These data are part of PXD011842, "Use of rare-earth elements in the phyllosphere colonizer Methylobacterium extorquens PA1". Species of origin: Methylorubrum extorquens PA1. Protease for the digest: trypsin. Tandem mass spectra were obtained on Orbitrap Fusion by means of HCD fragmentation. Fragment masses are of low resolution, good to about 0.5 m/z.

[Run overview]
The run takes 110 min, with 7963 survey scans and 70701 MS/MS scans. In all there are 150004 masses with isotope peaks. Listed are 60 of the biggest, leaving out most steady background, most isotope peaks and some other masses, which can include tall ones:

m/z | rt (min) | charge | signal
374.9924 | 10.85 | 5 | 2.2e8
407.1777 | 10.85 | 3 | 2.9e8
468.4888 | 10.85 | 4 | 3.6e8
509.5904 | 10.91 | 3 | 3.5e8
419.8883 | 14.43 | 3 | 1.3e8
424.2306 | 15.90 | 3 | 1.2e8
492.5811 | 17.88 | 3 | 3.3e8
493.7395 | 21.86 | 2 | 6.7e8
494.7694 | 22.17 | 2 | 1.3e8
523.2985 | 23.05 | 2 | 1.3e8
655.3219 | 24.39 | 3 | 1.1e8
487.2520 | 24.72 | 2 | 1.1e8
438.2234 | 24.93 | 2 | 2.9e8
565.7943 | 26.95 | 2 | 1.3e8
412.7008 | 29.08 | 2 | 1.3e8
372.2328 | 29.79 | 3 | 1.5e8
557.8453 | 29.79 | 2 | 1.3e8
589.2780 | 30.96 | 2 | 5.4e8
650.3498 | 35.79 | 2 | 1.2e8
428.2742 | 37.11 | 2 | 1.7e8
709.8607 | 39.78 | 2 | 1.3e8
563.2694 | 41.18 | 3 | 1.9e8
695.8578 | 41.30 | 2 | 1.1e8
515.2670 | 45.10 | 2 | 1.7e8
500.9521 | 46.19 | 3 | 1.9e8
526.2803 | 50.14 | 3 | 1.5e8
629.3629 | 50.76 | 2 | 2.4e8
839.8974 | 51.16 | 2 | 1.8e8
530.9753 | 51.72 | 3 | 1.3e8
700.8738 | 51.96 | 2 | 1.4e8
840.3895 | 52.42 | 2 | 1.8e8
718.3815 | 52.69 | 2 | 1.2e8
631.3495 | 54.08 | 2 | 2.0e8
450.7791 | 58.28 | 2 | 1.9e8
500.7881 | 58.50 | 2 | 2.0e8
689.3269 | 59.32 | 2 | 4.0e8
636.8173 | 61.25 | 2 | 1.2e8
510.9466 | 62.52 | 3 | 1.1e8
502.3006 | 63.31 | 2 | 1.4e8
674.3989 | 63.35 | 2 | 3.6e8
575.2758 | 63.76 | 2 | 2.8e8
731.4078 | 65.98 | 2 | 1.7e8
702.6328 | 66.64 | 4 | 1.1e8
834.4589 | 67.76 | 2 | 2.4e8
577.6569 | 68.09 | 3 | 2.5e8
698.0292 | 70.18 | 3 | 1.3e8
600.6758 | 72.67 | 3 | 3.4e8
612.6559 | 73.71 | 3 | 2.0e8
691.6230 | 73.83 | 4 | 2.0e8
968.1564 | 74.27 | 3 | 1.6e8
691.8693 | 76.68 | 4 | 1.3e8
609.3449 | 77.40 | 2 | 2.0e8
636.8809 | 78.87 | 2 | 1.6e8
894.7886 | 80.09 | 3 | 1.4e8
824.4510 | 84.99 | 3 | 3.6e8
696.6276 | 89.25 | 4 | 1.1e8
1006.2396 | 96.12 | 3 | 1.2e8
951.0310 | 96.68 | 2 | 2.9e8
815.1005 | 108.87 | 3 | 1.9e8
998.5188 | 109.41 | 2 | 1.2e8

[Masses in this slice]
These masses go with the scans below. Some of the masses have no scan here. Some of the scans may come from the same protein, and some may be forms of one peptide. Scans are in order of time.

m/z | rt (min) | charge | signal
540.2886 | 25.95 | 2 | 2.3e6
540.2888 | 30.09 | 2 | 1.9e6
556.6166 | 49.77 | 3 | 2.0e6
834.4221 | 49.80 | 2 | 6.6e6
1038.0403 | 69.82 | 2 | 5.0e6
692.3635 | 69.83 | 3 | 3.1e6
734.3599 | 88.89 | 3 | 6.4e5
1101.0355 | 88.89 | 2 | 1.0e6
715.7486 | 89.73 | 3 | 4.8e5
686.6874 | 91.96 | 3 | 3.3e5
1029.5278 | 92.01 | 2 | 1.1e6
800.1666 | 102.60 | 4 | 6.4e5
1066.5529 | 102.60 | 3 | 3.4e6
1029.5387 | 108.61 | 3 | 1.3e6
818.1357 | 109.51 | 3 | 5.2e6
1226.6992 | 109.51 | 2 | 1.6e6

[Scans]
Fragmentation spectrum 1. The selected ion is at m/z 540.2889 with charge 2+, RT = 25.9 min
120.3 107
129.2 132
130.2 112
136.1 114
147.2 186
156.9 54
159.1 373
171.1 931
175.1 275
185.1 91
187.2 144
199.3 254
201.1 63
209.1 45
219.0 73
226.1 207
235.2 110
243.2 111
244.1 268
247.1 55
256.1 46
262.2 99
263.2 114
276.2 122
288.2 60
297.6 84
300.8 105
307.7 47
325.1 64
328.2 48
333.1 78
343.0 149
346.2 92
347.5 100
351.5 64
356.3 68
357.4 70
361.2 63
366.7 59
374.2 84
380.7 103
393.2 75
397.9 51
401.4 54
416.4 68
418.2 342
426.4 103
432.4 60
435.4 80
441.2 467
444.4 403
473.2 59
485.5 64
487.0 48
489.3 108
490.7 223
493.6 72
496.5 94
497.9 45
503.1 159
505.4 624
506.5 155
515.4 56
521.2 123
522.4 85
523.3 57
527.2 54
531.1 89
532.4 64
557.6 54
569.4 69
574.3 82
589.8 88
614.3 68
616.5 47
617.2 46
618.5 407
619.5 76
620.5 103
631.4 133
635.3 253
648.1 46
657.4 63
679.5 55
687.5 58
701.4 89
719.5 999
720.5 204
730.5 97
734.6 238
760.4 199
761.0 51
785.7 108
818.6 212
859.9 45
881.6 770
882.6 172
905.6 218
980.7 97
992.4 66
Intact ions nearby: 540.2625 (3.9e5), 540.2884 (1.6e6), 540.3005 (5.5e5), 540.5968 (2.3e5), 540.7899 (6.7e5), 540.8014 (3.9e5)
Rank 1: SSSVTLSAATR
Reliability: 99%
Source protein: a variant or close relative of Flagellin (Mchl_1408, B7KRS6, Methylorubrum extorquens)
Fragment matches: 147.2 -> a2; 175.1 -> b2 or y1; 262.2 -> b3; 276.2 -> y2; 347.5 -> y3; 418.2 -> y4; 444.4 -> b5-H2O or y9-H2O(2+); 505.4 -> y5; 506.5 -> y5 iso1; 618.5 -> y6; 619.5 -> y6 iso1; 719.5 -> y7; 720.5 -> y7 iso1; 818.6 -> y8; 905.6 -> y9 or b10

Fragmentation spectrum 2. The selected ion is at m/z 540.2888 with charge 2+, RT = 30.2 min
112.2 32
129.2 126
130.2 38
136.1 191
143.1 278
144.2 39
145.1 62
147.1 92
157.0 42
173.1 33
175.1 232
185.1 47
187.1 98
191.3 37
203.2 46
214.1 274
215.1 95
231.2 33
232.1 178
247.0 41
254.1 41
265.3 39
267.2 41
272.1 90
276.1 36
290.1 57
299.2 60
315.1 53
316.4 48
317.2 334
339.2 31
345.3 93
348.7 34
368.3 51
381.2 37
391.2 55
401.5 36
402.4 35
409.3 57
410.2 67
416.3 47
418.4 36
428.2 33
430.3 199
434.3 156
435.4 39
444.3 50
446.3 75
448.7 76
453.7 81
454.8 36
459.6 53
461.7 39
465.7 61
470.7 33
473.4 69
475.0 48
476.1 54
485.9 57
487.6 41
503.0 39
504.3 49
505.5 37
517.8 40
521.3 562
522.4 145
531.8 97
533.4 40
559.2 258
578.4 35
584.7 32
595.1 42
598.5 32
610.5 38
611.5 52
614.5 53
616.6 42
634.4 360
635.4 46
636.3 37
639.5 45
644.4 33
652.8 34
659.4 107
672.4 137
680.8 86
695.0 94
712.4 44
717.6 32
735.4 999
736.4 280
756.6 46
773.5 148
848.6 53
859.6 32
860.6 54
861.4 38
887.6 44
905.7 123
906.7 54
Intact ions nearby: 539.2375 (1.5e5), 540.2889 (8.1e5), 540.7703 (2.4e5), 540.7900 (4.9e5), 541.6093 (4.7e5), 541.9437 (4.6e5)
Rank 1: SSGITLSSATR
Reliability: 99%
Source protein: Flagellin (Mchl_1408, B7KRS6, Methylorubrum extorquens)
Fragment matches: 147.1 -> a2; 175.1 -> b2 or y1; 214.1 -> b3-H2O; 232.1 -> b3; 276.1 -> y2; 317.2 -> a4; 345.3 -> b4; 434.3 -> y4; 435.4 -> y4 iso1; 446.3 -> b5; 521.3 -> y5; 522.4 -> y5 iso1; 559.2 -> b6; 634.4 -> y6; 635.4 -> y6 iso1; 735.4 -> y7; 736.4 -> y7 iso1; 905.7 -> y9 or b10

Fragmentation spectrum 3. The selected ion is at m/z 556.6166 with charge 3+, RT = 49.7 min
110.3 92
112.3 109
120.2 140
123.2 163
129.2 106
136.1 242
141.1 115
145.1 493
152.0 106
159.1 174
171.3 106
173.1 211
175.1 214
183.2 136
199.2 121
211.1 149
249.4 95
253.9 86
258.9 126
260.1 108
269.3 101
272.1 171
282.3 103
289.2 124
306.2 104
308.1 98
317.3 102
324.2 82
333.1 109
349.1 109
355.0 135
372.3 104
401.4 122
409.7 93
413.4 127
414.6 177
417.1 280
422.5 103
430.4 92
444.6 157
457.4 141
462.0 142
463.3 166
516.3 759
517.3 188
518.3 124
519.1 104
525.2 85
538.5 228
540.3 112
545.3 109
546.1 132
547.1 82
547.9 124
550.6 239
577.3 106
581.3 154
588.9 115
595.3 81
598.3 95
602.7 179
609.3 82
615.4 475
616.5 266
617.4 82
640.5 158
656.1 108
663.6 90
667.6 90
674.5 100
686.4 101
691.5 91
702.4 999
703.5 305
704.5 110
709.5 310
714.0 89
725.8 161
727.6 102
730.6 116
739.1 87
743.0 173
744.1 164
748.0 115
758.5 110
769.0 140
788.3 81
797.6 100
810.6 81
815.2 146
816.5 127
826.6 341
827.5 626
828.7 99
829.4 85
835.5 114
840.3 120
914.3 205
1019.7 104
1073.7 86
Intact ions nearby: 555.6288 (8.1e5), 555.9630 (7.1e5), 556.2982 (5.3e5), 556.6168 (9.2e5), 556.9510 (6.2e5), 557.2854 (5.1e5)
Rank 1: TASSTFGSNLSVVQNR
Reliability: 99%
Source protein: a variant or close relative of Flagellin (Mchl_1408, B7KRS6, Methylorubrum extorquens)
Fragment matches: 120.2 -> imm. F; 145.1 -> a2; 173.1 -> b2; 175.1 -> y1; 272.1 -> y2-NH3; 289.2 -> y2; 417.1 -> y3; 516.3 -> y4; 517.3 -> y4 iso1; 595.3 -> b6; 615.4 -> y5; 702.4 -> y6; 703.5 -> y6 iso1

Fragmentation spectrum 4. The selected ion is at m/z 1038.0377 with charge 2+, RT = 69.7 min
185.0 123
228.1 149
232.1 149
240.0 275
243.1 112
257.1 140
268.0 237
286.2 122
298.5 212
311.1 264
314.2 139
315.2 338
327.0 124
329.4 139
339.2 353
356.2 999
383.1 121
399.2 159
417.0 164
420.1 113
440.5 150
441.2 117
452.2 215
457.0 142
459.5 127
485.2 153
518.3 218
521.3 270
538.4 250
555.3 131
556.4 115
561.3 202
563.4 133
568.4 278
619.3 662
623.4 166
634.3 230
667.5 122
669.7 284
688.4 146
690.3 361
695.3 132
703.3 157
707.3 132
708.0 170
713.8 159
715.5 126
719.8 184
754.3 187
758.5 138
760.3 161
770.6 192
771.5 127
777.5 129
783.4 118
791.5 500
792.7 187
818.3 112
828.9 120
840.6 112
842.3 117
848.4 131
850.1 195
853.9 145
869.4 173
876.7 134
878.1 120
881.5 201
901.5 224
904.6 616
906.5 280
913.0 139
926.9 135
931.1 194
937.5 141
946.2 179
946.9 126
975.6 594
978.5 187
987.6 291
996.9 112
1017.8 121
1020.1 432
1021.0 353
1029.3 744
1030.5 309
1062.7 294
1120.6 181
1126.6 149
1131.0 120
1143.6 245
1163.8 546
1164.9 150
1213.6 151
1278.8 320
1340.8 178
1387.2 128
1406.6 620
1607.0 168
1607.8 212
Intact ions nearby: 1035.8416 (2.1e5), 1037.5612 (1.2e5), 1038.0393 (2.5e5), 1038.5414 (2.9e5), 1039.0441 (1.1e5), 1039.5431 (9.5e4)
Rank 1: QNLLSLQDTSALTATTQNR
Reliability: 99%
Source protein: Flagellin (Mchl_1408, B7KRS6, Methylorubrum extorquens)
Fragment matches: 243.1 -> b2; 339.2 -> b3-NH3; 356.2 -> b3; 399.2 -> y3-H2O; 518.3 -> y4; 538.4 -> b5-H2O; 619.3 -> y5; 669.7 -> b6; 690.3 -> y6; 791.5 -> y7; 904.6 -> y8; 975.6 -> y9; 1029.3 -> precursor-H2O(2+); 1062.7 -> y10; 1163.8 -> y11; 1164.9 -> y11 iso1; 1278.8 -> y12; 1406.6 -> y13; 1607.0 -> y15

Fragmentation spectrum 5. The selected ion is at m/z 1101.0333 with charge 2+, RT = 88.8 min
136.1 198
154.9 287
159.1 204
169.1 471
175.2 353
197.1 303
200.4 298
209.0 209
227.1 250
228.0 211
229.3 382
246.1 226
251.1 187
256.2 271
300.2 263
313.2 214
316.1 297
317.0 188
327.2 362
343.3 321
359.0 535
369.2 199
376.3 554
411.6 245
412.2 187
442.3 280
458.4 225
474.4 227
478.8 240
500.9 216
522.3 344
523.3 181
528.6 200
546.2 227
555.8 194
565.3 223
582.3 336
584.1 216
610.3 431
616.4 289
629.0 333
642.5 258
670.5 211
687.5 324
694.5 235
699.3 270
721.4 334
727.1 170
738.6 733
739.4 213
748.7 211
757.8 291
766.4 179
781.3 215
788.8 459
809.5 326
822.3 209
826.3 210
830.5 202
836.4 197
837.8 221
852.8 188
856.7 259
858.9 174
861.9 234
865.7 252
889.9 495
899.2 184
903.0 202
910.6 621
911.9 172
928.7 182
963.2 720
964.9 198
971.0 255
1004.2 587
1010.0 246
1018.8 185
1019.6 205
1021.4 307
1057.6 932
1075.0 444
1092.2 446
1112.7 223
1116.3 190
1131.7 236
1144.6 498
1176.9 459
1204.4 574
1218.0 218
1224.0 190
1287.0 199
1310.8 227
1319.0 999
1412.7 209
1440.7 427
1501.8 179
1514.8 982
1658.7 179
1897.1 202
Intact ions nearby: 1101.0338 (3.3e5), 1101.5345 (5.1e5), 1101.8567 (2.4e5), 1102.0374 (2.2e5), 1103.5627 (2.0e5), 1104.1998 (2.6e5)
Rank 1: VSSALDNPVNFFTAQSFNSR
Reliability: 99%
Source protein: a variant or close relative of Flagellin (Mchl_1408, B7KRS6, Methylorubrum extorquens)
Fragment matches: 159.1 -> a2; 169.1 -> b2-H2O; 175.2 -> y1; 256.2 -> b3-H2O; 327.2 -> b4-H2O; 376.3 -> y3; 458.4 -> b5; 610.3 -> y5; 687.5 -> b7; 721.4 -> y6-NH3; 738.6 -> y6; 739.4 -> y6 iso1; 766.4 -> b8-H2O; 809.5 -> y7; 910.6 -> y8; 1057.6 -> y9; 1092.2 -> precursor-H2O(2+); 1144.6 -> b11; 1514.8 -> y13

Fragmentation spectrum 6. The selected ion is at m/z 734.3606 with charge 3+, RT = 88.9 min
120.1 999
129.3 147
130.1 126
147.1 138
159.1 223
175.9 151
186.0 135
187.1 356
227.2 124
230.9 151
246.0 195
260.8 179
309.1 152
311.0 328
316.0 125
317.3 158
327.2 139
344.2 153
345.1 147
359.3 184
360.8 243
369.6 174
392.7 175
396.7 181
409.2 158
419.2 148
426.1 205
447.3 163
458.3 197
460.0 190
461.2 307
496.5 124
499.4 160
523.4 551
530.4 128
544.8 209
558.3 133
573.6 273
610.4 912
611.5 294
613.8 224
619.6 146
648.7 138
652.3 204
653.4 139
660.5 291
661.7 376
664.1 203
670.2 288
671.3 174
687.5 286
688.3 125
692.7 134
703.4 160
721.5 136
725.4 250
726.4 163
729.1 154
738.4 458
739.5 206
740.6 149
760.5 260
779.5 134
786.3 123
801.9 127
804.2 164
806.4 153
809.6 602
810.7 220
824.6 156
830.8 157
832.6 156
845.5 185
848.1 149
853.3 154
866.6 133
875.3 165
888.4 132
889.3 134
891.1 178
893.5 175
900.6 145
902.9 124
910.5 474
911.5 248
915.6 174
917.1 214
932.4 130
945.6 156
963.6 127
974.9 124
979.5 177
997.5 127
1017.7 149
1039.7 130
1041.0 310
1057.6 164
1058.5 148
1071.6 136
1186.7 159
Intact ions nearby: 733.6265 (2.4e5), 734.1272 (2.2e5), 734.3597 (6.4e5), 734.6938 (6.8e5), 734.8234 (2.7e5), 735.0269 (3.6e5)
Same neutral mass as scan 5, at another charge and at about the same time. The peaks in common include that scan's b5, b7, y5, y6, y7, y8 and y9.
Rank 1: VSSALDNPVNFFTAQSFNSR
Reliability: 99%
Source protein: a variant or close relative of Flagellin (Mchl_1408, B7KRS6, Methylorubrum extorquens)
Fragment matches: 120.1 -> imm. F; 187.1 -> b2; 317.3 -> a4; 327.2 -> b4-H2O; 359.3 -> y3-NH3; 458.3 -> b5; 499.4 -> b10(2+); 523.4 -> y4; 610.4 -> y5; 611.5 -> y5 iso1; 687.5 -> b7; 688.3 -> b7 iso1; 738.4 -> y6; 739.5 -> y6 iso1; 809.6 -> y7; 810.7 -> y7 iso1; 893.5 -> y8-NH3; 910.5 -> y8; 911.5 -> y8 iso1; 997.5 -> b10; 1057.6 -> y9

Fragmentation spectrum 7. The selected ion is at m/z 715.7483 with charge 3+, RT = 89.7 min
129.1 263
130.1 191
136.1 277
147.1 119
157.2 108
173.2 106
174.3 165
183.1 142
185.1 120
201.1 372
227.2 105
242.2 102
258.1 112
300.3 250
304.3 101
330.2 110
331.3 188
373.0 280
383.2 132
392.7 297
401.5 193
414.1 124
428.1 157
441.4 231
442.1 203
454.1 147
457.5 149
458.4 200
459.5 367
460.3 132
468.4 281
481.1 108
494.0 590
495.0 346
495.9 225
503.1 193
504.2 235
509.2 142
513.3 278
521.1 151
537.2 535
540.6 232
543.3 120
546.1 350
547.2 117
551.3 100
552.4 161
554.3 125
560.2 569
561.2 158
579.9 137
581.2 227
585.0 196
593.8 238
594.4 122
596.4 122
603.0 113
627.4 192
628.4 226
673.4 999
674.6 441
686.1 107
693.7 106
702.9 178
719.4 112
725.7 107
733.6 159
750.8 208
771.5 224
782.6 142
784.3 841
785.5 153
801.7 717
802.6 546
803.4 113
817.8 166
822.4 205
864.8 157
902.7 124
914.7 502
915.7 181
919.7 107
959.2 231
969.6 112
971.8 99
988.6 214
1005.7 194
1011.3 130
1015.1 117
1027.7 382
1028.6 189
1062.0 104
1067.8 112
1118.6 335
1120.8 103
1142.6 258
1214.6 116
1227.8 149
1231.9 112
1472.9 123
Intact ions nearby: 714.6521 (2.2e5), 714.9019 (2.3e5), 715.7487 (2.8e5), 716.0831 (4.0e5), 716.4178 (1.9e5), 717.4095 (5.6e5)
Rank 1: AKLAEQYNSLLIQITQLAK
Reliability: 99%
Source protein: a variant or close relative of Flagellin (Mchl_1408, B7KRS6, Methylorubrum extorquens)
Fragment matches: 129.1 -> y1-H2O; 136.1 -> imm. Y; 147.1 -> y1; 183.1 -> b2-NH3; 201.1 -> y2-NH3; 331.3 -> y3; 401.5 -> y7(2+); 441.4 -> y4-H2O; 459.5 -> y4; 513.3 -> b5; 543.3 -> y5-NH3; 560.2 -> b10(2+) or y5; 673.4 -> y6; 674.6 -> y6 iso1; 801.7 -> y7; 914.7 -> y8; 915.7 -> y8 iso1; 1005.7 -> b9; 1027.7 -> y9; 1028.6 -> y9 iso1; 1118.6 -> b10; 1227.8 -> y11; 1472.9 -> b13

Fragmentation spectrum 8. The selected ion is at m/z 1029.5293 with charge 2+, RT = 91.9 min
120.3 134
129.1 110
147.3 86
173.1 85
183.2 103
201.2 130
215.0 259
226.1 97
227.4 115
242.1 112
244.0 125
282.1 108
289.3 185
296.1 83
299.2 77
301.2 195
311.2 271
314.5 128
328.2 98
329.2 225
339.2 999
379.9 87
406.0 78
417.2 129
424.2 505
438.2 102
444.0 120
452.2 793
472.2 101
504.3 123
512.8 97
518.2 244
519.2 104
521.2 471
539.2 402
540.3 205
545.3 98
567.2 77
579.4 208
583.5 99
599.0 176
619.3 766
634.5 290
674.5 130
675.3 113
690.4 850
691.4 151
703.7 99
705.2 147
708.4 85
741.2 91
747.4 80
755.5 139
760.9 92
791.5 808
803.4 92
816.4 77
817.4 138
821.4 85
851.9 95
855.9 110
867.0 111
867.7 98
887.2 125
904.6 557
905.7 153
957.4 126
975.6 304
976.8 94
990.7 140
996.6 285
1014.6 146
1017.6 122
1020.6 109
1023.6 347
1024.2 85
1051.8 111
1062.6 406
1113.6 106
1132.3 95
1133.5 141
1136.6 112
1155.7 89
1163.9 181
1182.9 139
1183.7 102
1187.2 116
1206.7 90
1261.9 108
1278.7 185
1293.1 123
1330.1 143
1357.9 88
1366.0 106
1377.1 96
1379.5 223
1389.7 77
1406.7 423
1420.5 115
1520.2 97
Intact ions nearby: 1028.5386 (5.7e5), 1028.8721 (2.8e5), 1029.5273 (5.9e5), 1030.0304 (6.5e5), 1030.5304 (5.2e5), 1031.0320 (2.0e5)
Compared with scan 4, the neutral mass is about 17.02 Da lighter. The peaks in common include scan 4's y5, y6, y7, y8, y9, y10, y12 and y13. Moved by the same mass: that scan's b2 to 226.1, b3 to 339.2.
Rank 1: [-17.0265]-QNLLSLQDTSALTATTQNR
Reliability: 99%
Source protein: Flagellin (Mchl_1408, B7KRS6, Methylorubrum extorquens)
Fragment matches: 226.1 -> b2; 289.3 -> y2; 311.2 -> a3; 339.2 -> b3; 417.2 -> y3; 424.2 -> a4; 452.2 -> b4; 518.2 -> y4; 519.2 -> y4 iso1; 539.2 -> b5; 619.3 -> y5; 634.5 -> b6-H2O; 690.4 -> y6; 691.4 -> y6 iso1; 791.5 -> y7; 904.6 -> y8; 905.7 -> y8 iso1; 975.6 -> y9; 976.8 -> y9 iso1; 996.6 -> b9; 1020.6 -> precursor-H2O(2+); 1062.6 -> y10; 1136.6 -> b11-H2O; 1278.7 -> y12; 1389.7 -> y13-NH3; 1406.7 -> y13

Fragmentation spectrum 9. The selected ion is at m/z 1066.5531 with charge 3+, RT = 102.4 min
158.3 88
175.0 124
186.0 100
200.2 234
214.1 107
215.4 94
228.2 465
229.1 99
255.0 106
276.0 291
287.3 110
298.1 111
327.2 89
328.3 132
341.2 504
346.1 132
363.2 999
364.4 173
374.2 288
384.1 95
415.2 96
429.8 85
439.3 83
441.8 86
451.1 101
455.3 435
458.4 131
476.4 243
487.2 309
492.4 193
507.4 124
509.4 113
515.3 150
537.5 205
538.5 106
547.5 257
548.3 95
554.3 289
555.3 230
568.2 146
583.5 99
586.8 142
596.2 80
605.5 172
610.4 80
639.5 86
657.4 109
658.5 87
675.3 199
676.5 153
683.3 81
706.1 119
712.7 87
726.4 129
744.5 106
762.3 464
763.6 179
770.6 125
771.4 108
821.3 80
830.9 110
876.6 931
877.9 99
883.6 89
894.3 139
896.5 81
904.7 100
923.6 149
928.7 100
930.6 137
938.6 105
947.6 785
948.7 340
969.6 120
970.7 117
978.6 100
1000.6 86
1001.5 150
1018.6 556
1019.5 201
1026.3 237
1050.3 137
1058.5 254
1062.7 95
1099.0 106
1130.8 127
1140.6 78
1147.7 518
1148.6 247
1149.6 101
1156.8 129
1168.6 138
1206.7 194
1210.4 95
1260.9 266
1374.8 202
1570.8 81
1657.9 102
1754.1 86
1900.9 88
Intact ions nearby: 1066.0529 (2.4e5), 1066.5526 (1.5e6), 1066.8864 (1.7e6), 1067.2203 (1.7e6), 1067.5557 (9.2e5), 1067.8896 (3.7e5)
Rank 1: NLINVLDTGAANLTNADLNLEAANSQALSTR
Reliability: 99%
Source protein: a variant or close relative of Flagellin (Mchl_1408, B7KRS6, Methylorubrum extorquens)
Fragment matches: 175.0 -> y1; 200.2 -> a2; 228.2 -> b2; 276.0 -> y2; 341.2 -> b3; 346.1 -> y3-NH3; 363.2 -> y3; 364.4 -> y3 iso1; 455.3 -> b4; 458.4 -> y4-H2O; 476.4 -> y4; 547.5 -> y5; 548.3 -> y5 iso1; 554.3 -> b5; 657.4 -> y6-H2O; 675.3 -> y6; 744.5 -> y14(2+) or y7-H2O; 762.3 -> y7; 876.6 -> y8; 883.6 -> b8; 923.6 -> b9-NH3; 947.6 -> y9; 948.7 -> y9 iso1; 969.6 -> b19(2+); 1000.6 -> y10-H2O; 1001.5 -> y19(2+) or y10-NH3; 1018.6 -> y10; 1019.5 -> y10 iso1; 1026.3 -> b20(2+); 1058.5 -> y20(2+); 1147.7 -> y11; 1148.6 -> y11 iso1; 1168.6 -> a12; 1260.9 -> y12; 1374.8 -> y13

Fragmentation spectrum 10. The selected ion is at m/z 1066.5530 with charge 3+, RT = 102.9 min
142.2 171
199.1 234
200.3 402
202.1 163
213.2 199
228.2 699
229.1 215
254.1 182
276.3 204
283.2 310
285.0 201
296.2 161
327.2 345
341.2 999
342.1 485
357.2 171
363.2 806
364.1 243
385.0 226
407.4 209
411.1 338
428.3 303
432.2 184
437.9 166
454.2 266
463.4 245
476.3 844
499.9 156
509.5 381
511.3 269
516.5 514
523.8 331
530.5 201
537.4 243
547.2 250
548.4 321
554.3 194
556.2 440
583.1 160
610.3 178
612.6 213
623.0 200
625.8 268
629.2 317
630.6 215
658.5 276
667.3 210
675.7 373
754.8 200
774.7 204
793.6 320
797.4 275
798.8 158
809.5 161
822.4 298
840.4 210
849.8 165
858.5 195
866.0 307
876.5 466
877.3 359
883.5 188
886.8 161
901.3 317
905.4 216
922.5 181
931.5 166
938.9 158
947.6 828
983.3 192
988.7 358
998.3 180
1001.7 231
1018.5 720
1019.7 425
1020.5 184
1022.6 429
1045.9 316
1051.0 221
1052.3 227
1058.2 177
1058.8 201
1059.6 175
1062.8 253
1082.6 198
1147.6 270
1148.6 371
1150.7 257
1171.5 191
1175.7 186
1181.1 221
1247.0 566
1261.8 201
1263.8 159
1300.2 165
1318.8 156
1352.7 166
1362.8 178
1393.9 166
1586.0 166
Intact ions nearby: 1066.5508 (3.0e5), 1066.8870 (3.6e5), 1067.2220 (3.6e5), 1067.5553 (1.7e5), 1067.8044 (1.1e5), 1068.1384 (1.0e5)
Same precursor as scan 9 and at about the same time. Shared peaks include scan 9's y4, y5, y6, y8, y9, y10, y11 and y20(2+).
Rank 1: NLINVLDTGAANLTNADLNLEAANSQALSTR
Reliability: 99%
Source protein: a variant or close relative of Flagellin (Mchl_1408, B7KRS6, Methylorubrum extorquens)
Fragment matches: 200.3 -> a2; 228.2 -> b2; 276.3 -> y2; 341.2 -> b3; 363.2 -> y3; 364.1 -> y3 iso1; 476.3 -> y4; 547.2 -> y5; 554.3 -> b5; 658.5 -> y6-NH3; 667.3 -> b6; 675.7 -> y6; 798.8 -> b16(2+); 858.5 -> y8-H2O; 876.5 -> y8; 883.5 -> b8; 922.5 -> b9-H2O; 947.6 -> y9; 1001.7 -> y19(2+); 1018.5 -> y10; 1058.8 -> y20(2+); 1082.6 -> b11; 1147.6 -> y11; 1352.7 -> b27-H2O(2+)

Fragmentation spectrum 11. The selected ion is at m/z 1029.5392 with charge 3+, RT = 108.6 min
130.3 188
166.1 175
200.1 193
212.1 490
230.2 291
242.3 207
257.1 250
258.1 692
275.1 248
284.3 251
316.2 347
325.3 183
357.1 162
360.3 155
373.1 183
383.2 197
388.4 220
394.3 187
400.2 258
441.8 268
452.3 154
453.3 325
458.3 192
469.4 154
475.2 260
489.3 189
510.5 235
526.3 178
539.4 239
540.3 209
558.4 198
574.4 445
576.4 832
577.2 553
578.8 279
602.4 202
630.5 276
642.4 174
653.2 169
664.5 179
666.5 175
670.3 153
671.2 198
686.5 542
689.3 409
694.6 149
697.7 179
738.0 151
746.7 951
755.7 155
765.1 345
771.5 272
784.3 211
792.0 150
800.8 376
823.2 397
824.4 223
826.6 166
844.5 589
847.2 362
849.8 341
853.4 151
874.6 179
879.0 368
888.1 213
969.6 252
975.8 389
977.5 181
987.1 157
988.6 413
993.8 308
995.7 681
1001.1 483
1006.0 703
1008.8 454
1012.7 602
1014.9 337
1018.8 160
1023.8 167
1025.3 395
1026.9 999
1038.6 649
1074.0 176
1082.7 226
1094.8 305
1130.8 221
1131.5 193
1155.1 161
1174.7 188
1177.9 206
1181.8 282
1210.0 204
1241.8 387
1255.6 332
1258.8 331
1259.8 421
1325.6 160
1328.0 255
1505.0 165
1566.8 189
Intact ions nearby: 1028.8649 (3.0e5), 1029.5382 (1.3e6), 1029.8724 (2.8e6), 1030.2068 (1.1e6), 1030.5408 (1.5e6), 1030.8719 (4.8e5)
Rank 1: SGDLNSLLDSISNGIQTIQAANQGITSIQK
Reliability: 90%
Source protein: a variant or close relative of Flagellin (Mchl_1408, B7KRS6, Methylorubrum extorquens)
Fragment matches: 242.3 -> b3-H2O; 275.1 -> y2; 373.1 -> b4; 388.4 -> y3; 458.3 -> y4-NH3 or b9(2+); 469.4 -> b5-H2O; 475.2 -> y4; 558.4 -> y5-H2O or b11(2+); 574.4 -> b6; 576.4 -> y5; 670.3 -> b7-NH3; 686.5 -> y13(2+); 689.3 -> y6; 746.7 -> y7; 849.8 -> b17-H2O(2+); 874.6 -> y8; 988.6 -> y9; 1014.9 -> b20(2+); 1023.8 -> precursor-H2O(3+); 1130.8 -> y11; 1174.7 -> a12; 1258.8 -> y12

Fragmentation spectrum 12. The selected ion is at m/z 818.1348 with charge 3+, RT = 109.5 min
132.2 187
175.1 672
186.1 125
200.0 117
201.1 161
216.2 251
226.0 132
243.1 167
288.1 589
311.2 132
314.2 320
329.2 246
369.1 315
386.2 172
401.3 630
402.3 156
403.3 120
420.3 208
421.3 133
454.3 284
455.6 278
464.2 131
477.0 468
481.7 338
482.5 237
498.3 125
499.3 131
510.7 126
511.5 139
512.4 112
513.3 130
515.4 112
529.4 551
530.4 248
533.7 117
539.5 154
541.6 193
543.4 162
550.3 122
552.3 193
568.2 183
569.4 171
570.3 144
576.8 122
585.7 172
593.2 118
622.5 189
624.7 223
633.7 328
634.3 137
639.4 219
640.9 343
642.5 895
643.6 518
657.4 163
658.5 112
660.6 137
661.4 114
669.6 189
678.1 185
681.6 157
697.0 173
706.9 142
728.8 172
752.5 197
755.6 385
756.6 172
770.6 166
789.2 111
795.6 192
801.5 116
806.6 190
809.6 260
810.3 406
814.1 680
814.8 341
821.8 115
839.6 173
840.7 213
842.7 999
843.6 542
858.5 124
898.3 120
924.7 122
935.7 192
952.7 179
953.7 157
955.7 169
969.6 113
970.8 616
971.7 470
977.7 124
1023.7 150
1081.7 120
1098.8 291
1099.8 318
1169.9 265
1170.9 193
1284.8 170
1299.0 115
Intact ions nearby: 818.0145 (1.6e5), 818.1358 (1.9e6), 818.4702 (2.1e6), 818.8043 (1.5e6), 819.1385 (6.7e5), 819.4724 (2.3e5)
Rank 1: QSLGISALSLANQAQQSILQLLR
Reliability: 99%
Source protein: a variant or close relative of Flagellin (Mchl_1408, B7KRS6, Methylorubrum extorquens)
Fragment matches: 175.1 -> y1; 216.2 -> b2; 288.1 -> y2; 329.2 -> b3; 386.2 -> b4; 401.3 -> y3; 402.3 -> y3 iso1; 499.3 -> b5; 529.4 -> y4; 530.4 -> y4 iso1; 633.7 -> b13-H2O(2+); 642.5 -> y5; 657.4 -> b7; 678.1 -> b14(2+); 752.5 -> b8-H2O; 755.6 -> y6; 756.6 -> y6 iso1; 770.6 -> b8; 842.7 -> y7; 843.6 -> y7 iso1; 952.7 -> y8-H2O or b10-H2O; 970.8 -> y8; 971.7 -> y8 iso1; 977.7 -> y18(2+); 1081.7 -> y9-NH3; 1098.8 -> y9; 1169.9 -> y10; 1170.9 -> y10 iso1

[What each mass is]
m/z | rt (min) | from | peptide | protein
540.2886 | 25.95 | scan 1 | SSSVTLSAATR | a variant or close relative of Flagellin (B7KRS6)
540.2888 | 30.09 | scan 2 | SSGITLSSATR | Flagellin (B7KRS6)
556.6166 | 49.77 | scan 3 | TASSTFGSNLSVVQNR | a variant or close relative of Flagellin (B7KRS6)
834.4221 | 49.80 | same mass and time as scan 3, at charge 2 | TASSTFGSNLSVVQNR | a variant or close relative of Flagellin (B7KRS6)
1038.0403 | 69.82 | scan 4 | QNLLSLQDTSALTATTQNR | Flagellin (B7KRS6)
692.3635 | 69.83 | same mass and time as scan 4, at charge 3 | QNLLSLQDTSALTATTQNR | Flagellin (B7KRS6)
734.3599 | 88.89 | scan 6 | VSSALDNPVNFFTAQSFNSR | a variant or close relative of Flagellin (B7KRS6)
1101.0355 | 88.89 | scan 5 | VSSALDNPVNFFTAQSFNSR | a variant or close relative of Flagellin (B7KRS6)
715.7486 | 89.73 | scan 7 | AKLAEQYNSLLIQITQLAK | a variant or close relative of Flagellin (B7KRS6)
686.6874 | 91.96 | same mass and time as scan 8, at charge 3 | [-17.0265]-QNLLSLQDTSALTATTQNR | Flagellin (B7KRS6)
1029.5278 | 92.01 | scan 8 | [-17.0265]-QNLLSLQDTSALTATTQNR | Flagellin (B7KRS6)
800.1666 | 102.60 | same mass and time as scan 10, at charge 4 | NLINVLDTGAANLTNADLNLEAANSQALSTR | a variant or close relative of Flagellin (B7KRS6)
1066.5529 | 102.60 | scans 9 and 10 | NLINVLDTGAANLTNADLNLEAANSQALSTR | a variant or close relative of Flagellin (B7KRS6)
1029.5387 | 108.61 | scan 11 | SGDLNSLLDSISNGIQTIQAANQGITSIQK | a variant or close relative of Flagellin (B7KRS6)
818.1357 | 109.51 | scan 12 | QSLGISALSLANQAQQSILQLLR | a variant or close relative of Flagellin (B7KRS6)
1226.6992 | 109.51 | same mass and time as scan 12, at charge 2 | QSLGISALSLANQAQQSILQLLR | a variant or close relative of Flagellin (B7KRS6)

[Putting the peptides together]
- Scans 1, 2, 3, 4, 5, 6, 7, 8, 9, 10, 11 and 12: 9 peptides of Flagellin (Mchl_1408, B7KRS6, Methylorubrum extorquens) or of its close relatives.